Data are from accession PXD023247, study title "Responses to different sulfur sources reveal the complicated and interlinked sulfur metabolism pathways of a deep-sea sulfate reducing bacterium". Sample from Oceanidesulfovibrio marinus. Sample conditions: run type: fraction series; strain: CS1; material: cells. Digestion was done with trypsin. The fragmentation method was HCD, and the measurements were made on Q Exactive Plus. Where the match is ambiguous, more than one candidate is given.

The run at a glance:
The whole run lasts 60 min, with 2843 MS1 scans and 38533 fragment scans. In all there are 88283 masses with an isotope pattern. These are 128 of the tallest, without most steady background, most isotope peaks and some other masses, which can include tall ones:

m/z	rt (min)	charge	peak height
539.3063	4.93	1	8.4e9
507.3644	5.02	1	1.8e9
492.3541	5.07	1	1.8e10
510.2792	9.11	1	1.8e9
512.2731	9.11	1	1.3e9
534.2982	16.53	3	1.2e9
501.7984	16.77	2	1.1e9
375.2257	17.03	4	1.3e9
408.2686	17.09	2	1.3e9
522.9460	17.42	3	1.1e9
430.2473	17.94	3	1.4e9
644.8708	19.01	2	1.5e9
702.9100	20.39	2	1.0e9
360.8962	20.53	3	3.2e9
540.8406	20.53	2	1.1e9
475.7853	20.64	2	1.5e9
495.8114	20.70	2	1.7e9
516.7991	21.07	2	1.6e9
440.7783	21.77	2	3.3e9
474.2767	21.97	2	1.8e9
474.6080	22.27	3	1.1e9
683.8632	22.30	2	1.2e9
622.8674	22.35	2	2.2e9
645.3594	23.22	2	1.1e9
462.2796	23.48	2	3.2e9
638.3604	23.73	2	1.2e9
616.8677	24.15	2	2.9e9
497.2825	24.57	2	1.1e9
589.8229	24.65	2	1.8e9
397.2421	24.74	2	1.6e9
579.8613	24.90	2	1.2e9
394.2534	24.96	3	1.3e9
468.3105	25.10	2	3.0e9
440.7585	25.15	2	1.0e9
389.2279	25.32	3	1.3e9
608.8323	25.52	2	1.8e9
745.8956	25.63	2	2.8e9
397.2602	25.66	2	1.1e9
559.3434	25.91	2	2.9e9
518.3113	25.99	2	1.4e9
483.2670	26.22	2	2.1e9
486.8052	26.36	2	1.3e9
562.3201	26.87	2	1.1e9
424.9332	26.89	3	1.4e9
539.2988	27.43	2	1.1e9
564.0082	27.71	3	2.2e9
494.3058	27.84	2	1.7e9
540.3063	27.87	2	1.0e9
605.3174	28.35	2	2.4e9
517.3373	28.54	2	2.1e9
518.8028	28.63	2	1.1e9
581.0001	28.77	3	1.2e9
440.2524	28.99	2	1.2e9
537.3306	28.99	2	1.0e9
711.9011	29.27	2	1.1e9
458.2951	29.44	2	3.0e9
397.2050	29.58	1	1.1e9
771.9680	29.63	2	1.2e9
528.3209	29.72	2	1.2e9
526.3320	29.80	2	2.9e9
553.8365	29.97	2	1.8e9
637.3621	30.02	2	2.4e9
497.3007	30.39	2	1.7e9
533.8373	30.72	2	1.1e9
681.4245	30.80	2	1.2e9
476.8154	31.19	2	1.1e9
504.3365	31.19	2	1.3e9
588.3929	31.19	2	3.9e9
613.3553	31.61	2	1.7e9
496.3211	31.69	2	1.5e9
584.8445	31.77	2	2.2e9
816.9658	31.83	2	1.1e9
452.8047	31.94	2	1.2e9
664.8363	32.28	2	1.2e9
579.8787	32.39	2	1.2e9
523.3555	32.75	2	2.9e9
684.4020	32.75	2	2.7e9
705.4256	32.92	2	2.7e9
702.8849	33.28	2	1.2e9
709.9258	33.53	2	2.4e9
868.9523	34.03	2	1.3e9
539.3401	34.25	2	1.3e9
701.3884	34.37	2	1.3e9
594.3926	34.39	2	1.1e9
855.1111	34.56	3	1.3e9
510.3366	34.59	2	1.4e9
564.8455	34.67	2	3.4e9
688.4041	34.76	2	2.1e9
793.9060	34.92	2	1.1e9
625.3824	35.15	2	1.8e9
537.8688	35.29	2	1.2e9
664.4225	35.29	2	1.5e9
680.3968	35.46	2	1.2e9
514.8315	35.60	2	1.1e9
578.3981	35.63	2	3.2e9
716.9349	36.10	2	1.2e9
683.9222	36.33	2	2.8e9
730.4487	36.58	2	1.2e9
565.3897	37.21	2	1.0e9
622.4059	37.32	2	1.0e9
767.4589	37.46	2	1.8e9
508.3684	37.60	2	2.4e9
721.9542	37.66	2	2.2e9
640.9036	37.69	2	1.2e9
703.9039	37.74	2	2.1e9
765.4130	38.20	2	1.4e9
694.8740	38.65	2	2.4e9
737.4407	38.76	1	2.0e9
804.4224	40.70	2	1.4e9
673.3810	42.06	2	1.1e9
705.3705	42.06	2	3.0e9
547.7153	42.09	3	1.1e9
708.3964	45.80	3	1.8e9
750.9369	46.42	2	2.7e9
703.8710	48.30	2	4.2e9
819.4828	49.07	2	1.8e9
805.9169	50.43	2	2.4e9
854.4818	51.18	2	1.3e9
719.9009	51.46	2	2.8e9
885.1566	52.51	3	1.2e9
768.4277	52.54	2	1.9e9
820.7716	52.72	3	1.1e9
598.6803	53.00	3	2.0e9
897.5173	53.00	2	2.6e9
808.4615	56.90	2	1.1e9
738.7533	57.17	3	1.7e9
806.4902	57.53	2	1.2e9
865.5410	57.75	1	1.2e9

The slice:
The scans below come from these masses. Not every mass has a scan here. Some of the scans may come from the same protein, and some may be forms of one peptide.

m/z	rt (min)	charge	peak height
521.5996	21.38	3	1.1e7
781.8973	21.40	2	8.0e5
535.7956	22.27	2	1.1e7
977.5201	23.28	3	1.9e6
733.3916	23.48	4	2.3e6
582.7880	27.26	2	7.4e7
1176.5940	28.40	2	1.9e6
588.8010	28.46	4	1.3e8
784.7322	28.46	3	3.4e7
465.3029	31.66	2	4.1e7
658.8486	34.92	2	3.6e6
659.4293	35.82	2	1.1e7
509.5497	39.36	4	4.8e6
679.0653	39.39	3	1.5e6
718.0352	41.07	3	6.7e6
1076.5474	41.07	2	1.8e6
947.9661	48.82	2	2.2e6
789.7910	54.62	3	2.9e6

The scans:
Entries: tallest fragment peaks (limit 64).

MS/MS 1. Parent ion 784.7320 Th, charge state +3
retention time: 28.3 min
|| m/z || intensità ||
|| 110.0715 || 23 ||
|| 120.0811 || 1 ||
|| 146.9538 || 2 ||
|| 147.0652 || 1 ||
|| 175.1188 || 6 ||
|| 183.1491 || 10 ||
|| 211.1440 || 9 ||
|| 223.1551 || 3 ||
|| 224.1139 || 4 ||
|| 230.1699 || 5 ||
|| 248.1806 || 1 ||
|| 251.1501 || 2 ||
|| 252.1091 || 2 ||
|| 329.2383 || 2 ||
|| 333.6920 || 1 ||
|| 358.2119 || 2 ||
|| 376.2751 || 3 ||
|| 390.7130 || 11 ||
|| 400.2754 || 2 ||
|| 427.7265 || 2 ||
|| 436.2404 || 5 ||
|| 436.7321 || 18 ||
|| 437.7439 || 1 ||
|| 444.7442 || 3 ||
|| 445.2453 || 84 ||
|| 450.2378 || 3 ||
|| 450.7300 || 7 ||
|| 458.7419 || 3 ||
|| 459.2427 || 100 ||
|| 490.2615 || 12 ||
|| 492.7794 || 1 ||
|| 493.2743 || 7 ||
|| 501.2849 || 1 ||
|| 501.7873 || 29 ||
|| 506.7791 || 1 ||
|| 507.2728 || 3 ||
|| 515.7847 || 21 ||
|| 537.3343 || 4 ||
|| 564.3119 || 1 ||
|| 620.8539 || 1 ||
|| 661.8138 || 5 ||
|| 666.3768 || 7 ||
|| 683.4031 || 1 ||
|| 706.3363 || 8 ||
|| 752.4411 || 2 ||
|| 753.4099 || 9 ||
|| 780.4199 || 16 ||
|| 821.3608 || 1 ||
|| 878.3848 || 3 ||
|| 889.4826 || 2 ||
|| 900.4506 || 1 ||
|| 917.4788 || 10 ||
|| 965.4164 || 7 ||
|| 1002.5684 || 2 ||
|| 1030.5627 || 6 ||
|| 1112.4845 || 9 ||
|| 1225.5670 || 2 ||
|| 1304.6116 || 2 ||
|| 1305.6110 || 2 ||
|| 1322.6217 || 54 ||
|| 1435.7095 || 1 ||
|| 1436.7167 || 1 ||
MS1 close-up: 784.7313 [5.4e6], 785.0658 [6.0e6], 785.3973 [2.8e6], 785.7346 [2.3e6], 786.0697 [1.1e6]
Peptide call: (+229.16)-VAHENHIPLFSGDTDSVER (prob. 99%)
Labelled peaks: 110.07 is imm(H), 120.08 is imm(F), 175.12 is y1, 183.15 is int IP-CO, 211.14 is int IP, 223.16 is int HI-CO, 224.11 is int NH-CO, 230.17 is cleaved tag, 251.15 is int HI, 252.11 is int NH, 329.24 is b1, 333.69 is b4++, 358.21 is int PLF, 390.71 is b5++, 400.28 is b2, 445.25 is int PLFS, 450.24 is b6-H2O++, 450.73 is b6-NH3++, 459.24 is b6++, 490.26 is y4, 506.78 is b7-H2O++, 507.27 is b7-NH3++, 515.78 is b7++, 537.33 is b3, 564.31 is b8++, 620.85 is b9++, 661.81 is y12++, 666.38 is b4, 706.34 is y6, 780.42 is b5, 821.36 is y7, 878.38 is y8, 889.48 is a6, 900.45 is b6-NH3, 917.48 is b6, 965.42 is y9, 1002.57 is a7, 1030.56 is b7, 1112.48 is y10, 1225.57 is y11, 1304.61 is y12-H2O, 1305.61 is y12-H2O isotope, 1322.62 is y12, 1435.71 is y13, 1436.72 is y13 isotope

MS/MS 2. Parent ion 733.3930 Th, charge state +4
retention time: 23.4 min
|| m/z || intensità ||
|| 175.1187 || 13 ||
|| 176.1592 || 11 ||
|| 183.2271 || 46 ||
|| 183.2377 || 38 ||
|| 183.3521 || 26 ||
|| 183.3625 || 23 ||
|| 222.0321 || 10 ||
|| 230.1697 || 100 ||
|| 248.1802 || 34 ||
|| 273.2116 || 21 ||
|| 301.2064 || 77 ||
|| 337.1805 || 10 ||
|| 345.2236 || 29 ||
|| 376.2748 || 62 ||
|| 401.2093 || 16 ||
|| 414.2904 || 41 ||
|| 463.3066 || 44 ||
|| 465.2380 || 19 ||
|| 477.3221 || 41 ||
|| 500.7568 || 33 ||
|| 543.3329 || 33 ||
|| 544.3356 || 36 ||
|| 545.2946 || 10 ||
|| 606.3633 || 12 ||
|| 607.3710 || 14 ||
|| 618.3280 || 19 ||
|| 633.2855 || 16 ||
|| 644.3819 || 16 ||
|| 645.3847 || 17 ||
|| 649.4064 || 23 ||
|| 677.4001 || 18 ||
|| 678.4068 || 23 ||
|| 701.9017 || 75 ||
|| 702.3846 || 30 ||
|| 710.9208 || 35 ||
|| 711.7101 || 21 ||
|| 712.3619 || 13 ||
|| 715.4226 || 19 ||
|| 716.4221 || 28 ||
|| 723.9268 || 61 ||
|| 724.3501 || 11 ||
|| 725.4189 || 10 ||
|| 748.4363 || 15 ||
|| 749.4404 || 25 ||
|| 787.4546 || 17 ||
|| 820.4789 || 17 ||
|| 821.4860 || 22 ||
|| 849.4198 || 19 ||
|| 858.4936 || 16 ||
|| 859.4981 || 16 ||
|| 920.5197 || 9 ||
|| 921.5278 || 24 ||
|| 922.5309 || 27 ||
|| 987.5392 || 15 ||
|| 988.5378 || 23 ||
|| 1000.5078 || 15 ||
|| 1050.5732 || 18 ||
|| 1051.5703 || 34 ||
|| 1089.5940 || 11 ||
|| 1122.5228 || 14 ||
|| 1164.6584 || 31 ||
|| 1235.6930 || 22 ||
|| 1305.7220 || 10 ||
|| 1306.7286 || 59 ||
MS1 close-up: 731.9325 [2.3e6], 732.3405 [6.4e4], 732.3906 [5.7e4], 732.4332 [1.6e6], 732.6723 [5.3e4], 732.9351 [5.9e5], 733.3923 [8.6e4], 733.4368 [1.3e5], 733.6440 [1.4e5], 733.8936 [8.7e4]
Peptide call: (+229.16)-APM(+15.99)QQQAPAATNQVAAGTQTASVSK(+229.16) (prob. 90%)
Labelled peaks: 230.17 is cleaved tag, 273.21 is a1, 301.21 is b1, 376.27 is y1, 463.31 is y2, 545.29 is b3, 649.41 is y4, 821.49 is y6, 1000.51 is b7
Another precursor seems to contribute: (+229.16)-AIETAAAETK(+229.16), 2+, precursor 731.93. Ions: 414.29 is b2, 477.32 is y2, 543.33 is b3, 606.36 is y3, 644.38 is b4, 677.40 is y4, 748.44 is y5, 920.52 is y7

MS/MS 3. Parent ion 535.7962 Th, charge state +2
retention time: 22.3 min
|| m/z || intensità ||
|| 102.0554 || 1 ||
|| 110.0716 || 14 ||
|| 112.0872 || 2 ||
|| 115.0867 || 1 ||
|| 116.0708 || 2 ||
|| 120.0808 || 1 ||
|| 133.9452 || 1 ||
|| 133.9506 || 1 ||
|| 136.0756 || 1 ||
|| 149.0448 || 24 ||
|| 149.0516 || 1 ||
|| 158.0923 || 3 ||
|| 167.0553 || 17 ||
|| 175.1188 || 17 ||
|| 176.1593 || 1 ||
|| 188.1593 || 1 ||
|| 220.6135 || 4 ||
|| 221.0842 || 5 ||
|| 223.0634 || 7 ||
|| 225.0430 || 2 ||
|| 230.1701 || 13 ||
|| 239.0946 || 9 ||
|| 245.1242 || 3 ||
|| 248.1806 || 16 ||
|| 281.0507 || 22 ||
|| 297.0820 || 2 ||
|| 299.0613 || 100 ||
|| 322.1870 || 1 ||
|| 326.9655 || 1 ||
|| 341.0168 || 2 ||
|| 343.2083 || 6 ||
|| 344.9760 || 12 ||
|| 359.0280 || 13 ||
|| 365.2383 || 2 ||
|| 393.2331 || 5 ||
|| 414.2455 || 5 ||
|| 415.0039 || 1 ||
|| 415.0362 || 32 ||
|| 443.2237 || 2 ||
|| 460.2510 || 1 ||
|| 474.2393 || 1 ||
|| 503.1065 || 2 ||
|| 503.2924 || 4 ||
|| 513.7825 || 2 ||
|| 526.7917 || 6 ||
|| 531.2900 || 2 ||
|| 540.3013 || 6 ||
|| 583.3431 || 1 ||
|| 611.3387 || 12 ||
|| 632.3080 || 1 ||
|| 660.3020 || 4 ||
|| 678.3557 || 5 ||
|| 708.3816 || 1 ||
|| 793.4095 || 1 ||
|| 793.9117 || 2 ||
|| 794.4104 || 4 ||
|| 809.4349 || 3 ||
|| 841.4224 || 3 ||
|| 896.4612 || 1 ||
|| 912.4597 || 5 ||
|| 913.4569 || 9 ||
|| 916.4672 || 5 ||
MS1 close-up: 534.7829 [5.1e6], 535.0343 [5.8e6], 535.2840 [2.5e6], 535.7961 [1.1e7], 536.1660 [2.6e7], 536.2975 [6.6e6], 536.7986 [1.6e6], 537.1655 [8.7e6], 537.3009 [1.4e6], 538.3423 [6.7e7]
Peptide call: (+229.16)-YFAPTSR (prob. 99%)
Labelled peaks: 112.09 is imm(R-NH3), 120.08 is imm(F), 136.08 is imm(Y), 158.09 is y1-NH3, 175.12 is y1, 230.17 is cleaved tag, 245.12 is y2-NH3, 365.24 is a1, 393.23 is b1, 443.22 is y4-NH3, 460.25 is y4, 526.79 is p-H2O++, 531.29 is y5, 540.30 is b2, 583.34 is a3, 611.34 is b3, 678.36 is y6, 809.43 is b5

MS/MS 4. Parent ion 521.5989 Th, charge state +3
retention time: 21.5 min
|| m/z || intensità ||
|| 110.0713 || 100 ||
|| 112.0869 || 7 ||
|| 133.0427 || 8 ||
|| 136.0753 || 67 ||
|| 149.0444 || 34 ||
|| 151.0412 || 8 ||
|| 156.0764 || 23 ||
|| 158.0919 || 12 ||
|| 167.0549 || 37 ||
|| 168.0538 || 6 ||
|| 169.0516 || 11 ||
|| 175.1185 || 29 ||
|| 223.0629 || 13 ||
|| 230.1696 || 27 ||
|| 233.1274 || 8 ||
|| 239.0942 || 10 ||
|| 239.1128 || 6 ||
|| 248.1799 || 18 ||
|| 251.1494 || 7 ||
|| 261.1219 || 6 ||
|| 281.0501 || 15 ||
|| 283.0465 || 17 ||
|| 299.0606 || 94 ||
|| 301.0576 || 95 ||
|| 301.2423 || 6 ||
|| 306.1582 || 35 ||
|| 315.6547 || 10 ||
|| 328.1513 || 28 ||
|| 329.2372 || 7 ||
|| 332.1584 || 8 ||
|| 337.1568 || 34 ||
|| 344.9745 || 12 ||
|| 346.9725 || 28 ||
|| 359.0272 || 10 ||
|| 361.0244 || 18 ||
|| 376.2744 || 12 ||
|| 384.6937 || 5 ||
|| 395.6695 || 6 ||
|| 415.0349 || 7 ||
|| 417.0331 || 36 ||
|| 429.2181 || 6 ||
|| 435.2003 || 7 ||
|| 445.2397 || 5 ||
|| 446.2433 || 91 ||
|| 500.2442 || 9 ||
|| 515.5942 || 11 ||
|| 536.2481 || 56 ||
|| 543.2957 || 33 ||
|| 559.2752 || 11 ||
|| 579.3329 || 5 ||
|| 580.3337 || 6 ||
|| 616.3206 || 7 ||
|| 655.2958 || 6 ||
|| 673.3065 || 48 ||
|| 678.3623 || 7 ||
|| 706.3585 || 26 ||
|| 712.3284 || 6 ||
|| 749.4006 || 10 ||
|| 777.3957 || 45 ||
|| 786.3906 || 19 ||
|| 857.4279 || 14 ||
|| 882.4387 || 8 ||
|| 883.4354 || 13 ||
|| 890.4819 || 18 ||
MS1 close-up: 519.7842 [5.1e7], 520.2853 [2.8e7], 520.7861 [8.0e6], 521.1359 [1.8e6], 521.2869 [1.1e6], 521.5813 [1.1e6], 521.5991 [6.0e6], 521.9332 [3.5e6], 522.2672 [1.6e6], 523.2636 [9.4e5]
Peptide call: (+229.16)-TDPYALHTEMR (prob. 99%)
Labelled peaks: 110.07 is imm(H), 112.09 is imm(R-NH3), 136.08 is imm(Y), 158.09 is y1-NH3, 175.12 is y1, 230.17 is cleaved tag, 233.13 is int PY-CO, 239.11 is int HT, 251.15 is int LH, 261.12 is int PY, 306.16 is y2, 328.15 is y5-H2O++, 332.16 is int PYA, 337.16 is y5++, 384.69 is y6-H2O++, 429.22 is y7++, 435.20 is y3, 445.24 is int PYAL, 446.24 is b2, 515.59 is p-H2O+++, 536.25 is y4, 543.30 is b3, 559.28 is y9++, 655.30 is y5-H2O, 673.31 is y5, 678.36 is a4, 706.36 is b4, 749.40 is a5, 777.40 is b5, 786.39 is y6, 857.43 is y7, 890.48 is b6

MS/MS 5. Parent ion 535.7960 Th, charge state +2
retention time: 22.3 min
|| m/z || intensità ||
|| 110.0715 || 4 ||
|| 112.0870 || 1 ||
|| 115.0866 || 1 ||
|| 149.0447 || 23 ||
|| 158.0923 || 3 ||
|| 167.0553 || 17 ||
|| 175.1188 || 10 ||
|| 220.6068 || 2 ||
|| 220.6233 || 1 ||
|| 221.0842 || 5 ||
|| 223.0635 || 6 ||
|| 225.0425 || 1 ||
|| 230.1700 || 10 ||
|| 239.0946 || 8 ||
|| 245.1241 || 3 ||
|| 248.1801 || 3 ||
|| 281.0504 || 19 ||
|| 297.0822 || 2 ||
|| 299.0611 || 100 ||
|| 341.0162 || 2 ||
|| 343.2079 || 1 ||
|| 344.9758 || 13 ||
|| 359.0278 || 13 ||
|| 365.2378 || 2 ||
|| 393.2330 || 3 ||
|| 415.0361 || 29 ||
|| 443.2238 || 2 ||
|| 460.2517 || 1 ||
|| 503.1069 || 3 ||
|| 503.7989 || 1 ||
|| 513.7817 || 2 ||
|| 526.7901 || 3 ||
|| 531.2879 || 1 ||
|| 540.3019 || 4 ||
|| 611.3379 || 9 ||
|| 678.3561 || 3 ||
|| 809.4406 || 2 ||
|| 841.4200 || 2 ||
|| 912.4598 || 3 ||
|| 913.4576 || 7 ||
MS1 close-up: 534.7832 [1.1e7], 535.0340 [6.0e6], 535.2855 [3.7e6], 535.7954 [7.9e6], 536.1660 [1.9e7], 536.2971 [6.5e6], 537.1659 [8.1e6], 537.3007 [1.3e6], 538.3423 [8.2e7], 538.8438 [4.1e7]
The same precursor as scan 3 and at about the same time. Recurring here: scan 3's b1, b2, b3, b5, y1, y4, y5 and y6.
Peptide call: (+229.16)-YFAPTSR (prob. 80%)
Labelled peaks: 112.09 is imm(R-NH3), 158.09 is y1-NH3, 175.12 is y1, 230.17 is cleaved tag, 245.12 is y2-NH3, 365.24 is a1, 393.23 is b1, 443.22 is y4-NH3, 460.25 is y4, 526.79 is p-H2O++, 531.29 is y5, 540.30 is b2, 611.34 is b3, 678.36 is y6, 809.44 is b5

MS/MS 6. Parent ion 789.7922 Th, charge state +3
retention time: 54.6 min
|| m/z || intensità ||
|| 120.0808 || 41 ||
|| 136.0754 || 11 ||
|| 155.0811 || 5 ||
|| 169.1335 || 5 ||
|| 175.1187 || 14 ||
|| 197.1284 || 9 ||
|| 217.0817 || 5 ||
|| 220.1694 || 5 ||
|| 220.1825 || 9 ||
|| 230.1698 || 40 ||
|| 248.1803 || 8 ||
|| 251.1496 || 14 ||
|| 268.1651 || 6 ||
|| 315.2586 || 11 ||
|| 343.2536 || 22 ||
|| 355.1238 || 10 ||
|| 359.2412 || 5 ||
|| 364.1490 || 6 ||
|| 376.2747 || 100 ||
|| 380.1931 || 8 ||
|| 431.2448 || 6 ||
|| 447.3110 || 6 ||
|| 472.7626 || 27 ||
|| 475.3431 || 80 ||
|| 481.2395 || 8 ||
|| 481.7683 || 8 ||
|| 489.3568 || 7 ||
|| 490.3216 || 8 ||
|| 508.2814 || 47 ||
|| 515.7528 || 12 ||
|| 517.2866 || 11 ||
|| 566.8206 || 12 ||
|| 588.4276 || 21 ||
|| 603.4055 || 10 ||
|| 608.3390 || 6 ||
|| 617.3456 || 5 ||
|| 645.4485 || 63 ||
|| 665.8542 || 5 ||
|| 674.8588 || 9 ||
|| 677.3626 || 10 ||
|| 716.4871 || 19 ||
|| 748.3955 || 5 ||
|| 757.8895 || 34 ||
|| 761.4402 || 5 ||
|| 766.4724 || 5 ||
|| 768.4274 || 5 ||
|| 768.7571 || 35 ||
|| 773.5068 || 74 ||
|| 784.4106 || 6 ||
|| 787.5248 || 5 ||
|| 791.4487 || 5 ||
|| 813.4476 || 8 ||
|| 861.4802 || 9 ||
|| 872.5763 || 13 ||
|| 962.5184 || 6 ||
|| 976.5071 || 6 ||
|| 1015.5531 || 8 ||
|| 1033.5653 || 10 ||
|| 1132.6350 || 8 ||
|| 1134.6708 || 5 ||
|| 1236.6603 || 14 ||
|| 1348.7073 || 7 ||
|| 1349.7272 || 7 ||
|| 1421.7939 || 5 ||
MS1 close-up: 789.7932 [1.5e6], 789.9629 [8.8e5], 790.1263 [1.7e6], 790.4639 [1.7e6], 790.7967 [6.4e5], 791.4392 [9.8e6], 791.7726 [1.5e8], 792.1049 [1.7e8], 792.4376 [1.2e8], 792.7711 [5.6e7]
Peptide call: IHETPVIATAVTDFVGAGLVK(+229.16) (prob. 99%)
Labelled peaks: 120.08 is imm(F), 169.13 is int PV-CO, 197.13 is int PV, 217.08 is int TD, 230.17 is cleaved tag, 251.15 is b2, 364.15 is int TDF, 376.27 is y1, 380.19 is b3, 431.24 is b8++, 472.76 is b9-H2O++, 475.34 is y2, 481.24 is b4, 481.77 is b9++, 508.28 is b10-H2O++, 517.29 is b10++, 566.82 is b11++, 588.43 is y3, 608.34 is b12-H2O++, 617.35 is b12++, 645.45 is y4, 665.85 is b13-H2O++, 674.86 is b13++, 677.36 is b6, 716.49 is y5, 748.40 is b14++, 773.51 is y6, 861.48 is b8, 872.58 is y7, 1015.55 is b10-H2O, 1033.57 is b10, 1132.64 is b11, 1134.67 is y9, 1348.71 is b13

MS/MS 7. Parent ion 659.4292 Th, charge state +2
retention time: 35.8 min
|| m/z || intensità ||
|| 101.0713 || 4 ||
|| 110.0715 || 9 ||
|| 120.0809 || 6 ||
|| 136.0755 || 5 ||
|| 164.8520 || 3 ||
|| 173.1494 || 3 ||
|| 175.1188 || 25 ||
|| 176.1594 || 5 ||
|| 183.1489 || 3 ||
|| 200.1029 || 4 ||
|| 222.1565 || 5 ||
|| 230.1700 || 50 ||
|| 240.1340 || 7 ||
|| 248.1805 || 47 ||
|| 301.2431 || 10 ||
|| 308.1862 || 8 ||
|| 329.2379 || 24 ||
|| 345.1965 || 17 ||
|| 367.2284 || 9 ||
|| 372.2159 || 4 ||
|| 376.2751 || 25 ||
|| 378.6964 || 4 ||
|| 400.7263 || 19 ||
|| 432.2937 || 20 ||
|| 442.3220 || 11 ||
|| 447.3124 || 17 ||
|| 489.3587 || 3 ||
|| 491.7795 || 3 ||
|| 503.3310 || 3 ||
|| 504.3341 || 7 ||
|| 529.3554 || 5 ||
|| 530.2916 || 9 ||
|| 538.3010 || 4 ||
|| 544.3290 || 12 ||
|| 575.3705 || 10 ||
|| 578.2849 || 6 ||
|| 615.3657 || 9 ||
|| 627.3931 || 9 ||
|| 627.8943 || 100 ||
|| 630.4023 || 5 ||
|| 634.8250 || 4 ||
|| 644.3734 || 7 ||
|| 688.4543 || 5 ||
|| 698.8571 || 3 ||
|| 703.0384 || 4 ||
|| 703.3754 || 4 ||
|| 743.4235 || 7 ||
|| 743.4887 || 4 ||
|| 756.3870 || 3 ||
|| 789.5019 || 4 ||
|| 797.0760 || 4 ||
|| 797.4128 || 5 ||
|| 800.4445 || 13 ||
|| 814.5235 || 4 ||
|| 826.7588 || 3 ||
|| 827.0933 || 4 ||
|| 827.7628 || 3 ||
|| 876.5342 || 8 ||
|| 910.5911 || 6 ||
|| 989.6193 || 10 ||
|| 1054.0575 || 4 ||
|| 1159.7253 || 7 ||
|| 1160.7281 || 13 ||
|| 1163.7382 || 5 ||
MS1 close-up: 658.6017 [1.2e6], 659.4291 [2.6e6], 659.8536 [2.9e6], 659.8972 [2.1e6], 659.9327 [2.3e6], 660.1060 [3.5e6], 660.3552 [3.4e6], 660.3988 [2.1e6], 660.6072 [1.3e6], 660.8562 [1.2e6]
Peptide call: (+229.16)-VLSTIAQK(+229.16) (prob. 99%)
Labelled peaks: 101.07 is imm(Q), 230.17 is cleaved tag, 301.24 is a1, 329.24 is b1, 376.28 is y1, 442.32 is b2, 504.33 is y2, 529.36 is b3, 575.37 is y3, 630.40 is b4, 688.45 is y4, 743.49 is b5, 789.50 is y5, 814.52 is b6, 876.53 is y6, 989.62 is y7

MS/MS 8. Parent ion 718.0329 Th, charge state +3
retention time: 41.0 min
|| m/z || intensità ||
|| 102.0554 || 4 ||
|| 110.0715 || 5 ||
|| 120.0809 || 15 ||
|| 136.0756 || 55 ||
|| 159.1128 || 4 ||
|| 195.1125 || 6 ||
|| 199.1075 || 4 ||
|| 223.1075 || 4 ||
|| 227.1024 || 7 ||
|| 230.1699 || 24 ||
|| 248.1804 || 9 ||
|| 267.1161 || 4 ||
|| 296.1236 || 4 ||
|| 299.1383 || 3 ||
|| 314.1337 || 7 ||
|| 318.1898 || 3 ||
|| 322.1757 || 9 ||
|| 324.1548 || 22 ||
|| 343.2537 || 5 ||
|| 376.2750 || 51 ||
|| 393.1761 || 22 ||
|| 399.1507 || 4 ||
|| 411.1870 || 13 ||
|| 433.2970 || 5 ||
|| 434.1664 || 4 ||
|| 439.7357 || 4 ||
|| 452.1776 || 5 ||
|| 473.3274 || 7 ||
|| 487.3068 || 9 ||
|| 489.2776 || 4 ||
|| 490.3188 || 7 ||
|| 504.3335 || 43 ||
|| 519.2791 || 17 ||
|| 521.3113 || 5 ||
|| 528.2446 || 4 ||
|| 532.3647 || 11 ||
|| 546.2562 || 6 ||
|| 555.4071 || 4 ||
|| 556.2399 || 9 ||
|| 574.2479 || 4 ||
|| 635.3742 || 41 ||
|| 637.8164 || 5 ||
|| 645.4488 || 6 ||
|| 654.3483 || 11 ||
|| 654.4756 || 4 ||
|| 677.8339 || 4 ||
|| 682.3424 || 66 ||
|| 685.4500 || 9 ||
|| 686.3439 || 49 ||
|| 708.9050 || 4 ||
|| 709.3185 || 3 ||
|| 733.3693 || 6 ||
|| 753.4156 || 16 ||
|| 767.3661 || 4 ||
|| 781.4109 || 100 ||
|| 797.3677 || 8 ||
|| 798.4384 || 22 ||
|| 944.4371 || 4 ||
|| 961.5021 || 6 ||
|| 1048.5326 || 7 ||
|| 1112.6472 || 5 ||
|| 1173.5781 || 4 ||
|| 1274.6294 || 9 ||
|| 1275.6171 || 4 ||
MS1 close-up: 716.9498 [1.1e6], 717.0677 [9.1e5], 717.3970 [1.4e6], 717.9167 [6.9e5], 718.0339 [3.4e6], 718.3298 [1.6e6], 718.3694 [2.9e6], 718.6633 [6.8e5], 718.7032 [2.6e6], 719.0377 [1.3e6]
Peptide call: (+229.16)-GTMYVPPESYYMQK(+229.16) (prob. 99%)
Labelled peaks: 102.06 is imm(E), 136.08 is imm(Y), 195.11 is int PP, 199.11 is int PE-CO, 227.10 is int PE, 230.17 is cleaved tag, 296.12 is int PES-H2O, 314.13 is int PES, 318.19 is y3++, 324.15 is int PPE, 376.28 is y1, 411.19 is int PPES, 487.31 is y2-NH3, 504.33 is y2, 519.28 is b3, 574.25 is int PPESY, 635.37 is y3, 637.82 is y8++, 654.35 is a4, 677.83 is y9-NH3++, 682.34 is b4, 686.34 is y9++, 753.42 is a5, 781.41 is b5, 798.44 is y4, 961.50 is y5, 1048.53 is y6, 1173.58 is b9-H2O, 1274.63 is y8

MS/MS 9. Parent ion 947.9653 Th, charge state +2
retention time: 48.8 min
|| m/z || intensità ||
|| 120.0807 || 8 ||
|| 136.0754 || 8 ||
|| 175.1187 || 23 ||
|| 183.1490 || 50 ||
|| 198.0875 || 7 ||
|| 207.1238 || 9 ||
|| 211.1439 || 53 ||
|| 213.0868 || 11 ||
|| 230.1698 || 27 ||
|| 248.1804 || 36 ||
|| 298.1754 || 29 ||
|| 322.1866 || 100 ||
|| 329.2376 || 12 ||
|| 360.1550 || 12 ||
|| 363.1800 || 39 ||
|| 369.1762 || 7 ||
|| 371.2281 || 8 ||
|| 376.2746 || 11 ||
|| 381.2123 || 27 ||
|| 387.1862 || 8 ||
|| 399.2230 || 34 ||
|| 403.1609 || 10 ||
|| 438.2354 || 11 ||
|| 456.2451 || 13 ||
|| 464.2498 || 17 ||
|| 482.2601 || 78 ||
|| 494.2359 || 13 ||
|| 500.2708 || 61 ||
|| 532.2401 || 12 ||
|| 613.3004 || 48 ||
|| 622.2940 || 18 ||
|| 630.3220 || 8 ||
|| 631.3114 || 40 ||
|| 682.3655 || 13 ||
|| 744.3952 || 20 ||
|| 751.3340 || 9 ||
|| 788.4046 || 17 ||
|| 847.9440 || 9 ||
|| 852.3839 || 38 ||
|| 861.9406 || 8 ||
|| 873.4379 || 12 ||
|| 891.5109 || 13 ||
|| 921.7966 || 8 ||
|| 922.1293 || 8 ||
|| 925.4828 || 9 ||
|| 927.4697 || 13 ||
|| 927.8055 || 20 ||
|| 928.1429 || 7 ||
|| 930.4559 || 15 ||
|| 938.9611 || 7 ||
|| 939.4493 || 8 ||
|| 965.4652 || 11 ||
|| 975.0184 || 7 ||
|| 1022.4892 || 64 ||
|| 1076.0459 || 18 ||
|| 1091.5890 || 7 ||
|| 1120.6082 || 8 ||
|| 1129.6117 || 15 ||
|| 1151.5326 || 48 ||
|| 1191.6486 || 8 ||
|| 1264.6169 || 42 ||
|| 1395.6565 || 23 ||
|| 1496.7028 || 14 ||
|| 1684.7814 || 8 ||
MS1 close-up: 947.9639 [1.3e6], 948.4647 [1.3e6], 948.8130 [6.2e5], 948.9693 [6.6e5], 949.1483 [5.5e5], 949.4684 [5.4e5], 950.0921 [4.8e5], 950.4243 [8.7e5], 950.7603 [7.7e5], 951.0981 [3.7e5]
Peptide call: (+229.16)-GTLASLGFDYYN(+0.98)MGR (prob. 30%)
Labelled peaks: 120.08 is imm(F), 136.08 is imm(Y), 175.12 is y1, 230.17 is cleaved tag, 363.18 is y3, 938.96 is p-H2O++, 939.45 is p-NH3++, 1091.59 is b9

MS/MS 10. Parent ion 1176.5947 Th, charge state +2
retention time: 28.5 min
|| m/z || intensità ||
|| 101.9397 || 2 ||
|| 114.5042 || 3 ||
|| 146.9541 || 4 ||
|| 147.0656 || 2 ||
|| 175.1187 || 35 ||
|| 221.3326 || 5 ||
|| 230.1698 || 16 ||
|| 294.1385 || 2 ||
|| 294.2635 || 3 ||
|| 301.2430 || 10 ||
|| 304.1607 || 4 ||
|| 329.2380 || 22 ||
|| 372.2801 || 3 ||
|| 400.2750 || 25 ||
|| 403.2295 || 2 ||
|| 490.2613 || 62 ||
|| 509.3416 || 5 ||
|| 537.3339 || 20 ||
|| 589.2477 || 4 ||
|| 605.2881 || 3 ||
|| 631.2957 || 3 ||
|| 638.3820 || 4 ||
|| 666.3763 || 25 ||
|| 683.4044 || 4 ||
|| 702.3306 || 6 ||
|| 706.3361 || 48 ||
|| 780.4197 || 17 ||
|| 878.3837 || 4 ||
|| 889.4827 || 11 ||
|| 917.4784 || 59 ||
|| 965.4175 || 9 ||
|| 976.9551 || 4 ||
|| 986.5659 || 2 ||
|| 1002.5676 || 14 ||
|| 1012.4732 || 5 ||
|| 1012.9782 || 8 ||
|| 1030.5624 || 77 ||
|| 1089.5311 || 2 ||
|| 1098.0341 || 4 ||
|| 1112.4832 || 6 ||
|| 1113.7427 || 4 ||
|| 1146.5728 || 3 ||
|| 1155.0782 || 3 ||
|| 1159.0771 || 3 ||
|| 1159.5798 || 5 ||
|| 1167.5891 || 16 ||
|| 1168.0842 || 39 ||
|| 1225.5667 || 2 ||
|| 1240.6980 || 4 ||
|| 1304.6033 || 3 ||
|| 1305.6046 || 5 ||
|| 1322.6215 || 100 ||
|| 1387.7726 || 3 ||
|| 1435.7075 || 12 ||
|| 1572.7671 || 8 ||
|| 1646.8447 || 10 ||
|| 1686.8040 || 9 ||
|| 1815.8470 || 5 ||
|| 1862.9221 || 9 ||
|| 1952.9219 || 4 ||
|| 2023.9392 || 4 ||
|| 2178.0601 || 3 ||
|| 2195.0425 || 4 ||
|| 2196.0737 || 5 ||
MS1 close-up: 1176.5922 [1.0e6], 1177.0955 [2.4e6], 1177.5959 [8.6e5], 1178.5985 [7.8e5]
The same neutral mass as scan 1, at another charge and at about the same time. Recurring here: scan 1's y4, y6, y8, y9, y10, y11, y12 and y13.
Peptide call: (+229.16)-VAHENHIPLFSGDTDSVER (prob. 99%)
Labelled peaks: 175.12 is y1, 230.17 is cleaved tag, 301.24 is a1, 304.16 is y2, 329.24 is b1, 372.28 is a2, 400.28 is b2, 403.23 is y3, 490.26 is y4, 509.34 is a3, 537.33 is b3, 605.29 is y5, 638.38 is a4, 666.38 is b4, 706.34 is y6, 780.42 is b5, 878.38 is y8, 889.48 is a6, 917.48 is b6, 965.42 is y9, 976.96 is y17++, 1002.57 is a7, 1012.47 is y18++, 1012.98 is y18++ isotope, 1030.56 is b7, 1089.53 is b18++, 1112.48 is y10, 1167.59 is p-H2O++, 1168.08 is p-NH3++, 1225.57 is y11, 1240.70 is b9, 1304.60 is y12-H2O, 1305.60 is y12-NH3, 1322.62 is y12, 1387.77 is b10, 1435.71 is y13, 1572.77 is y14, 1646.84 is b13, 1686.80 is y15, 1815.85 is y16, 1862.92 is b15, 1952.92 is y17, 2023.94 is y18, 2178.06 is b18

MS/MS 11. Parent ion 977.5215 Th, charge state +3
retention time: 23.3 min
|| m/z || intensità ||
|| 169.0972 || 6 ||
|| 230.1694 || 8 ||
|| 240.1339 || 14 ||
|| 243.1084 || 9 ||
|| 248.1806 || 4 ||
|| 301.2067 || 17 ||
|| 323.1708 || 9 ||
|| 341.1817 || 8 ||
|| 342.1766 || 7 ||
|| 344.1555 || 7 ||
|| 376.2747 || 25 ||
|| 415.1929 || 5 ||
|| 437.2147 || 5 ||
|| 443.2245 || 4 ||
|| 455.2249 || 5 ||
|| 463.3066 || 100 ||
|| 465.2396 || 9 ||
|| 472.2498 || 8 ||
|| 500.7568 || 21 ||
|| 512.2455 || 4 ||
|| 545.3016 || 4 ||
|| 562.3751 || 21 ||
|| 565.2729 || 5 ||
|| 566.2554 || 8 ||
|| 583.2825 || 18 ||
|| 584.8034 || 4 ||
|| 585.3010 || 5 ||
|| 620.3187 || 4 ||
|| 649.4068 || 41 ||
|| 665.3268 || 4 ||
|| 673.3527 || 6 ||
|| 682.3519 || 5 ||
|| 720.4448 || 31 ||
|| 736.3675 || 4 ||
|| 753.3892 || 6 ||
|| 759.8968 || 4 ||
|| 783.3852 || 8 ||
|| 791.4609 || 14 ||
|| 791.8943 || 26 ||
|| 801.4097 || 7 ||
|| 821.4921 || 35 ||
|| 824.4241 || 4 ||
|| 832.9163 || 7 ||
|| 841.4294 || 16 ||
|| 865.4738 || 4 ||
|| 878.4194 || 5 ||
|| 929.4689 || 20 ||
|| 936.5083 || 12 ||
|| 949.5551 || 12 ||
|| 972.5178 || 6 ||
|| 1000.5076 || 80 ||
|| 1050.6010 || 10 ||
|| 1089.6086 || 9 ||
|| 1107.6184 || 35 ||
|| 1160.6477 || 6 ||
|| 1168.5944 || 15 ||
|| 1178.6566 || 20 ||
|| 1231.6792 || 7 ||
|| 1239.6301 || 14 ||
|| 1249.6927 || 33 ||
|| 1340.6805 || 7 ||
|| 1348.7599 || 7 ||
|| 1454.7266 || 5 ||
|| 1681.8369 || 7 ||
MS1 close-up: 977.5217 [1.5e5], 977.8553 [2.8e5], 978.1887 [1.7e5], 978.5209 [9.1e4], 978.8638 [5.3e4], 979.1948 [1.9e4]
Same neutral mass as scan 2, at another charge and at about the same time. Recurring here: that scan's b1, b7, y1, y2, y4 and y6.
Peptide call: (+229.16)-APM(+15.99)QQQAPAATNQVAAGTQTASVSK(+229.16) (prob. 99%)
Labelled peaks: 169.10 is int AP, 230.17 is cleaved tag, 240.13 is int APA, 243.11 is int NQ, 301.21 is b1, 341.18 is int PAAT, 342.18 is int NQV, 344.16 is int TNQ, 376.27 is y1, 415.19 is int ATNQ, 443.22 is int TNQV, 455.22 is int PAATN, 463.31 is y2, 562.38 is y3, 583.28 is int PAATNQ, 649.41 is y4, 673.35 is b4, 720.44 is y5, 801.41 is b5, 821.49 is y6, 865.47 is b6-CH4SO, 929.47 is b6, 936.51 is b7-CH4SO, 949.56 is y7, 972.52 is a7, 1000.51 is b7, 1050.60 is y8, 1089.61 is y9-H2O, 1107.62 is y9, 1160.65 is y10-H2O, 1168.59 is b9, 1178.66 is y10, 1231.68 is y11-H2O, 1239.63 is b10, 1249.69 is y11, 1340.68 is b11, 1348.76 is y12, 1454.73 is b12, 1681.84 is b14

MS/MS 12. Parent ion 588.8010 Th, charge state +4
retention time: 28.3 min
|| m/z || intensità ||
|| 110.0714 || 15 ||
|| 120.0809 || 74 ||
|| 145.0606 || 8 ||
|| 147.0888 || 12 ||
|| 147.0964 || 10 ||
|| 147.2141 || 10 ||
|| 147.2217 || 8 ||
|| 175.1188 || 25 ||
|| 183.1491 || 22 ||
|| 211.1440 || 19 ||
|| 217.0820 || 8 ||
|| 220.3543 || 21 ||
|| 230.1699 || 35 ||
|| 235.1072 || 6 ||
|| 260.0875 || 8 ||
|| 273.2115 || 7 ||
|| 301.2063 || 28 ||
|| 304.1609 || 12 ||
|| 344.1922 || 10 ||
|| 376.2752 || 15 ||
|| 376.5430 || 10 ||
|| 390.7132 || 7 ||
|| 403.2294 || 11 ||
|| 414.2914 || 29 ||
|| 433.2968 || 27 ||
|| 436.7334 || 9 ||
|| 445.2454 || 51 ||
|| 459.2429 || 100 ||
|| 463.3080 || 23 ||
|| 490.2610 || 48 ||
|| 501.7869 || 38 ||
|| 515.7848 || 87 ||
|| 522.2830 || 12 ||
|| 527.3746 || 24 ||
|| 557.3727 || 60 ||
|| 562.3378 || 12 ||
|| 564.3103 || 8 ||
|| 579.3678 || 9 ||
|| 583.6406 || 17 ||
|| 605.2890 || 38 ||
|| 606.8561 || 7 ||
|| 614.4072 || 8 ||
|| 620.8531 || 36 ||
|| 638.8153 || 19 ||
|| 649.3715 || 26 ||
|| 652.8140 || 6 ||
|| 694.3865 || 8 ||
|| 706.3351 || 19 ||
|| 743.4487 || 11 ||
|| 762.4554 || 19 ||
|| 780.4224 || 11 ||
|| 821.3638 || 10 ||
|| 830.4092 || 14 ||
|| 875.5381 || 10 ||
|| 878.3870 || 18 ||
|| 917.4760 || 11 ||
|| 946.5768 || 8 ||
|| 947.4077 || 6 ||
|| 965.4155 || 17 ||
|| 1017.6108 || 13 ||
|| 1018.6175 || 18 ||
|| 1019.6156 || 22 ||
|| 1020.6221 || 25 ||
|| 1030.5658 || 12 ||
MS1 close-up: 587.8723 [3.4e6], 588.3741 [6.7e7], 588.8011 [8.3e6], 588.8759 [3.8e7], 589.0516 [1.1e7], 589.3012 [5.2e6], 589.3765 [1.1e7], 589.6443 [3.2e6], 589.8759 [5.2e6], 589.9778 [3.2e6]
Same neutral mass as scan 10, in a different charge state and at about the same time. The peaks in common include that scan's y1, y2, y3, y4, y5, y6, y8 and y9.
Peptide call: (+229.16)-VAHENHIPLFSGDTDSVER (prob. 98%)
Labelled peaks: 110.07 is imm(H), 120.08 is imm(F), 145.06 is int SG, 175.12 is y1, 183.15 is int IP-CO, 211.14 is int IP, 217.08 is int DT, 230.17 is cleaved tag, 235.11 is int FS, 260.09 is int SGD, 304.16 is y2, 344.19 is b7+++, 376.54 is b8+++, 390.71 is b5++, 403.23 is y3, 445.25 is int PLFS, 459.24 is b6++, 490.26 is y4, 515.78 is b7++, 564.31 is b8++, 605.29 is y5, 620.85 is b9++, 652.81 is y12-H2O++, 694.39 is b10++, 706.34 is y6, 780.42 is b5, 821.36 is y7, 878.39 is y8, 917.48 is b6, 947.41 is y9-H2O, 965.42 is y9, 1030.57 is b7
Another precursor seems to contribute: (+229.16)-ALLSEGK(+229.16), 2+, precursor 588.37. Ions: 376.28 is y1, 414.29 is b2, 433.30 is y2, 527.37 is b3, 562.34 is y3, 614.41 is b4, 649.37 is y4, 743.45 is b5, 762.46 is y5, 875.54 is y6

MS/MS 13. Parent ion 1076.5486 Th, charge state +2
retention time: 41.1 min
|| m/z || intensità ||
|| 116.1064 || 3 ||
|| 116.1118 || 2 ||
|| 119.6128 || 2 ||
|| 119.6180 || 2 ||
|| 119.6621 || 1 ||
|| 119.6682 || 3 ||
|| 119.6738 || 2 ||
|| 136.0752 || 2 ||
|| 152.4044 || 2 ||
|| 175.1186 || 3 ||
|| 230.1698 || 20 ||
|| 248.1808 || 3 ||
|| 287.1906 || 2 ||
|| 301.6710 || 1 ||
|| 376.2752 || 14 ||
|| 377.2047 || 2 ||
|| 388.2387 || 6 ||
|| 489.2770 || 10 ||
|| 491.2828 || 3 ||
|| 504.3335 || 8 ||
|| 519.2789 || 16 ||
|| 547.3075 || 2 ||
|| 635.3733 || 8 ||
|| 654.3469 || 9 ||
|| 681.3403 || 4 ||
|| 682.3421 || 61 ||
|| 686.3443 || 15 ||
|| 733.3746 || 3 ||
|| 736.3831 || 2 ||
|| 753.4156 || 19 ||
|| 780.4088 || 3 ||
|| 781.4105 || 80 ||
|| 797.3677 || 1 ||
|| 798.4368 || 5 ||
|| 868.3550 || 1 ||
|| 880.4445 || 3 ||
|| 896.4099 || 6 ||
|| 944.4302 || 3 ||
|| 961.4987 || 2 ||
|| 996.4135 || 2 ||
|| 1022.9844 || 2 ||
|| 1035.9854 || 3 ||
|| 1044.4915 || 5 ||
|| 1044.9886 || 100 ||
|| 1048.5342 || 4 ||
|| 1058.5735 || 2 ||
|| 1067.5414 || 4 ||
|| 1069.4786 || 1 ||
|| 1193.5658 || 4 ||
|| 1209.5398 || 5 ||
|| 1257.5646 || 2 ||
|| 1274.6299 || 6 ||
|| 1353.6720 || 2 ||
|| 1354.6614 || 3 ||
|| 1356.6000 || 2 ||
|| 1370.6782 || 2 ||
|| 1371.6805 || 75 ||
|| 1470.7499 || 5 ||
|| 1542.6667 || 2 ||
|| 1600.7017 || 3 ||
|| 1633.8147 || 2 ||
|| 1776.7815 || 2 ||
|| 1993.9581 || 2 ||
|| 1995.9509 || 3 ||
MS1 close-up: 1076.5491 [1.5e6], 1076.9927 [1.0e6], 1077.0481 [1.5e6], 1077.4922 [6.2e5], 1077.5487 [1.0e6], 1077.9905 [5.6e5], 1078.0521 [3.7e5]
The same neutral mass as scan 8, in a different charge state and at about the same time. The peaks in common include scan 8's y1, y2, y3, y4, y5, y6, y8 and y9++.
Peptide call: (+229.16)-GTMYVPPESYYMQK(+229.16) (prob. 99%)
Labelled peaks: 136.08 is imm(Y), 230.17 is cleaved tag, 287.19 is b1, 376.28 is y1, 388.24 is b2, 491.28 is a3, 504.33 is y2, 519.28 is b3, 635.37 is y3, 654.35 is a4, 682.34 is b4, 686.34 is y9++, 753.42 is a5, 781.41 is b5, 798.44 is y4, 961.50 is y5, 1048.53 is y6, 1067.54 is p-H2O++, 1274.63 is y8, 1353.67 is y9-H2O, 1354.66 is b10, 1371.68 is y9, 1470.75 is y10, 1633.81 is y11

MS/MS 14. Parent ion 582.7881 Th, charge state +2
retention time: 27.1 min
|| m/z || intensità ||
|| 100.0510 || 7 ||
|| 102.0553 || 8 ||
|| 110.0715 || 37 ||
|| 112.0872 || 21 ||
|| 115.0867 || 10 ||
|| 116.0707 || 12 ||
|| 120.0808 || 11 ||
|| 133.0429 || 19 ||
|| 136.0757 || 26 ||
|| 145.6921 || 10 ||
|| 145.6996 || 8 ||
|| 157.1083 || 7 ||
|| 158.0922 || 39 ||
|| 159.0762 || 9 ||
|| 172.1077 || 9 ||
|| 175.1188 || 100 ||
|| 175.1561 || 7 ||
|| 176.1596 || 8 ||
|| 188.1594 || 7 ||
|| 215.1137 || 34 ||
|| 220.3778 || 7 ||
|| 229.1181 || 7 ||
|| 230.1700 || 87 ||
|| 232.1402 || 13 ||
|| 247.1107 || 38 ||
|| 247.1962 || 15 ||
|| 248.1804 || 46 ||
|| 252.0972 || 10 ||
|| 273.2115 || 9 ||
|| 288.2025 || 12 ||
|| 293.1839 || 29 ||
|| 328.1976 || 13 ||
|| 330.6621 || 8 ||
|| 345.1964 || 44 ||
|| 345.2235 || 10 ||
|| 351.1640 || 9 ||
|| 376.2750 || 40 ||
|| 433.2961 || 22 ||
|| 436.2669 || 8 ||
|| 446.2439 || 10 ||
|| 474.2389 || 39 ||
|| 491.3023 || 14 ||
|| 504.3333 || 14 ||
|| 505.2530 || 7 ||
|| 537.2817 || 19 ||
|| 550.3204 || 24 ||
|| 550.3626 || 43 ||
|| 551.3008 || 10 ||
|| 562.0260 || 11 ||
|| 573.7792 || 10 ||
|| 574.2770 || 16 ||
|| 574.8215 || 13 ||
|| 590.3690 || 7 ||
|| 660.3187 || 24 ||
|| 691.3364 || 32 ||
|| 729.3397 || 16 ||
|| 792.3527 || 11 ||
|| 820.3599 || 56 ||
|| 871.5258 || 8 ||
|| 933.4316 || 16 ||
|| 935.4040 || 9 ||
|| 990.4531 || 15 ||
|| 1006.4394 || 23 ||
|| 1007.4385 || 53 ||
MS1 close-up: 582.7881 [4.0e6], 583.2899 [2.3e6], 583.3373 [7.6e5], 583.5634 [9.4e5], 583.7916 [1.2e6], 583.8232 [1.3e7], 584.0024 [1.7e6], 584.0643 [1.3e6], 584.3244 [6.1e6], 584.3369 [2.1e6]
Peptide call: (+229.16)-DEWC(+57.02)LGR (prob. 99%)
Labelled peaks: 102.06 is imm(E), 112.09 is imm(R-NH3), 133.04 is imm(C(cam)), 157.11 is y1-H2O, 158.09 is y1-NH3, 175.12 is y1, 215.11 is y2-NH3, 230.17 is cleaved tag, 232.14 is y2, 328.20 is y3-NH3, 345.20 is b1, 345.22 is y3, 446.24 is a2, 474.24 is b2, 505.25 is y4, 573.78 is p-H2O++, 574.28 is p-NH3++, 660.32 is b3, 691.34 is y5, 933.43 is b5, 990.45 is b6

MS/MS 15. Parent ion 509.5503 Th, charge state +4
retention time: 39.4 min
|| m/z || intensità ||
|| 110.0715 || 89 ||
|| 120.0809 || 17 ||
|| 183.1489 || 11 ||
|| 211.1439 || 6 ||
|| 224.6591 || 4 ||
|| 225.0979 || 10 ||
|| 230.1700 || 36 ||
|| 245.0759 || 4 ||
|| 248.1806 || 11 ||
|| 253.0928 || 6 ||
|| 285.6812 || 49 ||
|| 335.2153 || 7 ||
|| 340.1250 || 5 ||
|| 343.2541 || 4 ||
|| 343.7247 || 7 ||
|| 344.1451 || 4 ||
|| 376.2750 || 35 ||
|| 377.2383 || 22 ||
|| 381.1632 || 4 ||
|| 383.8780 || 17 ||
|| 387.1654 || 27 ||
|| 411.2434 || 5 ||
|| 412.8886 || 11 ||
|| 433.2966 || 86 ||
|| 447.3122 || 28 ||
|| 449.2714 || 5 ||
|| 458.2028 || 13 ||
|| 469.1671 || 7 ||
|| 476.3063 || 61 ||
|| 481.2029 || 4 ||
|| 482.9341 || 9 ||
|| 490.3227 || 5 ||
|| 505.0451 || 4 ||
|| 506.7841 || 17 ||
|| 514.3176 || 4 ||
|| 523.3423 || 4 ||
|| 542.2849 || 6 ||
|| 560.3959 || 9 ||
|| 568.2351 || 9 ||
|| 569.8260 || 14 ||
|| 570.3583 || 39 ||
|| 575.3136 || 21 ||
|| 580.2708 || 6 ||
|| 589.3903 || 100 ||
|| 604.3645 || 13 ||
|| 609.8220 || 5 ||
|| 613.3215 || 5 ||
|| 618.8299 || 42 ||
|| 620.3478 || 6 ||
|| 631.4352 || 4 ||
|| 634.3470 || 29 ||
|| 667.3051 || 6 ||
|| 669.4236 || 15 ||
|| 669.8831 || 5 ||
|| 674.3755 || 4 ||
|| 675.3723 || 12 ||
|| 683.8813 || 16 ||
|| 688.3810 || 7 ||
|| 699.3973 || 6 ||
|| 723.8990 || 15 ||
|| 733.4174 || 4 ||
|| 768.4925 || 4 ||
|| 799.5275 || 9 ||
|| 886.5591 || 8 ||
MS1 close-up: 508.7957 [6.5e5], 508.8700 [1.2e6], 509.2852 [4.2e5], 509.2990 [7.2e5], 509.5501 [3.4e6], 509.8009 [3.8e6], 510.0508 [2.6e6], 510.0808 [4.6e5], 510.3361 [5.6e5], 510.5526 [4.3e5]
Peptide call: (+229.16)-FVLPLSHDEVVHGK(+229.16) (prob. 99%)
Labelled peaks: 110.07 is imm(H), 120.08 is imm(F), 183.15 is int LP-CO, 211.14 is int LP, 225.10 is int SH, 230.17 is cleaved tag, 245.08 is int DE, 253.09 is int HD, 285.68 is y3++, 335.22 is y4++, 340.13 is int SHD, 344.15 is int DEV, 376.28 is y1, 377.24 is b1, 383.88 is y8+++, 412.89 is y9+++, 433.30 is y2, 449.27 is y6++, 469.17 is int SHDE, 476.31 is b2, 481.20 is int HDEV, 482.93 is y11+++, 505.05 is p-H2O++++, 506.78 is y7++, 569.83 is b8++, 570.36 is y3, 575.31 is y8++, 589.39 is b3, 609.82 is y9-H2O++, 618.83 is y9++, 634.35 is b9++, 669.42 is y4, 675.37 is y10++, 683.88 is b10++, 723.90 is y11++, 733.42 is b11++, 768.49 is y5, 799.53 is b5, 886.56 is b6

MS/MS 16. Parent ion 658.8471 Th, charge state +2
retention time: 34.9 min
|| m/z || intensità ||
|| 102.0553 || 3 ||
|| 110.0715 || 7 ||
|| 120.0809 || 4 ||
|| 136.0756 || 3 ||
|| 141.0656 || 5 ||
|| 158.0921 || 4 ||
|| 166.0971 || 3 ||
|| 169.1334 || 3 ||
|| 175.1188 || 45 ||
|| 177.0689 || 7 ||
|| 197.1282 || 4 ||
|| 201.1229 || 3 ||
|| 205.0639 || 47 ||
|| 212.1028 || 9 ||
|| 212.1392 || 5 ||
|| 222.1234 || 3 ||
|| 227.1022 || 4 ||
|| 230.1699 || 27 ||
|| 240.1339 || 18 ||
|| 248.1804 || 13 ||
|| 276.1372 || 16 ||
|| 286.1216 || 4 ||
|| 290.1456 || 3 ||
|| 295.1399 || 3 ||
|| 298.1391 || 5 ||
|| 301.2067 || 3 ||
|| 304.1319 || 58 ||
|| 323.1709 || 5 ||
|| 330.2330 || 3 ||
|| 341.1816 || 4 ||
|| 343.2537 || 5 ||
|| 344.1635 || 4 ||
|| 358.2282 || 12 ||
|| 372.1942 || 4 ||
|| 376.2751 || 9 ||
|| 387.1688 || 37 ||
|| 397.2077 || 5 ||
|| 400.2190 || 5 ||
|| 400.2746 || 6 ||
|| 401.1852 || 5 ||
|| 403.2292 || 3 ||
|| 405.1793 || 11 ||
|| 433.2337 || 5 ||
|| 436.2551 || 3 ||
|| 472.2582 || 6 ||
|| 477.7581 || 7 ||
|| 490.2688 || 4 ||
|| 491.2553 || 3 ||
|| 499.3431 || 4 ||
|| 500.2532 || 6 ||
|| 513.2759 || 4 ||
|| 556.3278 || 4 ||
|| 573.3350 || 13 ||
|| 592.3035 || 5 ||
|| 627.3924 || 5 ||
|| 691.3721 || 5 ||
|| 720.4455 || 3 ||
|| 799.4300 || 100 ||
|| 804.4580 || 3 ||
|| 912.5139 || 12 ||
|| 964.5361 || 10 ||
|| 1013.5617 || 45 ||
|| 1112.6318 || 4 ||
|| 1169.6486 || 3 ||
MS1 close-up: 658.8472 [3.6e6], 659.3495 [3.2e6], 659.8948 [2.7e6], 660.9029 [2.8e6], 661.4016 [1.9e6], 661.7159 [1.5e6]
Peptide call: M(+15.99)GVTIPEAVLDR (prob. 99%)
Labelled peaks: 102.06 is imm(E), 141.07 is b2-CH4SO, 158.09 is y1-NH3, 175.12 is y1, 177.07 is a2, 201.12 is int VT, 205.06 is b2, 227.10 is int PE, 240.13 is b3-CH4SO, 276.14 is a3, 286.12 is b3-H2O, 290.15 is y2, 298.14 is int PEA, 304.13 is b3, 341.18 is b4-CH4SO, 387.17 is b4-H2O, 397.21 is int PEAV, 400.22 is y7++, 403.23 is y3, 405.18 is b4, 500.25 is b5-H2O, 573.34 is y5, 799.43 is y7, 912.51 is y8, 1013.56 is y9, 1112.63 is y10, 1169.65 is y11

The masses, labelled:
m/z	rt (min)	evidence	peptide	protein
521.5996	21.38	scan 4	(+229.16)-TDPYALHTEMR	glgB
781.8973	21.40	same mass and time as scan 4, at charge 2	(+229.16)-TDPYALHTEMR	glgB
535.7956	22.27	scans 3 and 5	(+229.16)-YFAPTSR	glgB
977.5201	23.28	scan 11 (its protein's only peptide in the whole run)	(+229.16)-APM(+15.99)QQQAPAATNQVAAGTQTASVSK(+229.16)	Sporulation related domain-containing protein (A0ABX6NE49) (rests on one peptide)
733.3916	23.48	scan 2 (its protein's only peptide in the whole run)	(+229.16)-APM(+15.99)QQQAPAATNQVAAGTQTASVSK(+229.16)	Sporulation related domain-containing protein (A0ABX6NE49) (rests on one peptide)
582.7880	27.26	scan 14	(+229.16)-DEWC(+57.02)LGR	glgB
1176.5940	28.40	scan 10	(+229.16)-VAHENHIPLFSGDTDSVER	ABC transporter substrate-binding protein (A0ABX6NJW2)
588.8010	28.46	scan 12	(+229.16)-VAHENHIPLFSGDTDSVER	ABC transporter substrate-binding protein (A0ABX6NJW2)
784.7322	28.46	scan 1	(+229.16)-VAHENHIPLFSGDTDSVER	ABC transporter substrate-binding protein (A0ABX6NJW2)
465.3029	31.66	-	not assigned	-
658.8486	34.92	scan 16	M(+15.99)GVTIPEAVLDR	ABC transporter substrate-binding protein (A0ABX6NJW2)
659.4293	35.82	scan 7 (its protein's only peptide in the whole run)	(+229.16)-VLSTIAQK(+229.16)	diguanylate cyclase (A0A6P1ZKE6) (rests on one peptide)
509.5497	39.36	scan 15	(+229.16)-FVLPLSHDEVVHGK(+229.16)	glgB
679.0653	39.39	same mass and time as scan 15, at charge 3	(+229.16)-FVLPLSHDEVVHGK(+229.16)	glgB
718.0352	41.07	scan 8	(+229.16)-GTMYVPPESYYMQK(+229.16)	glpX
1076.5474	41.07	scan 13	(+229.16)-GTMYVPPESYYMQK(+229.16)	glpX
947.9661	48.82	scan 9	(+229.16)-GTLASLGFDYYN(+0.98)MGR (only a guess)	ABC transporter substrate-binding protein (A0ABX6NJW2), if the peptide is right
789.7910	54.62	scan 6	IHETPVIATAVTDFVGAGLVK(+229.16)	ABC transporter substrate-binding protein (A0ABX6NJW2)

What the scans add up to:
- Scans 1, 6, 10, 12 and 16: 3 peptides of ABC transporter substrate-binding protein (E8L03_19005, A0ABX6NJW2). These scans cover residues 100-120, 227-245 and 299-310 of its 316 residues. Scan 9 may belong here too.
- Scans 3, 4, 14 and 15: 4 peptides of 1,4-alpha-glucan branching enzyme GlgB (glgB, A0A6P1ZLC7). These scans cover residues 107-117, 213-219, 252-258 and 427-440 of its 644 residues. Scan 5 may belong here too.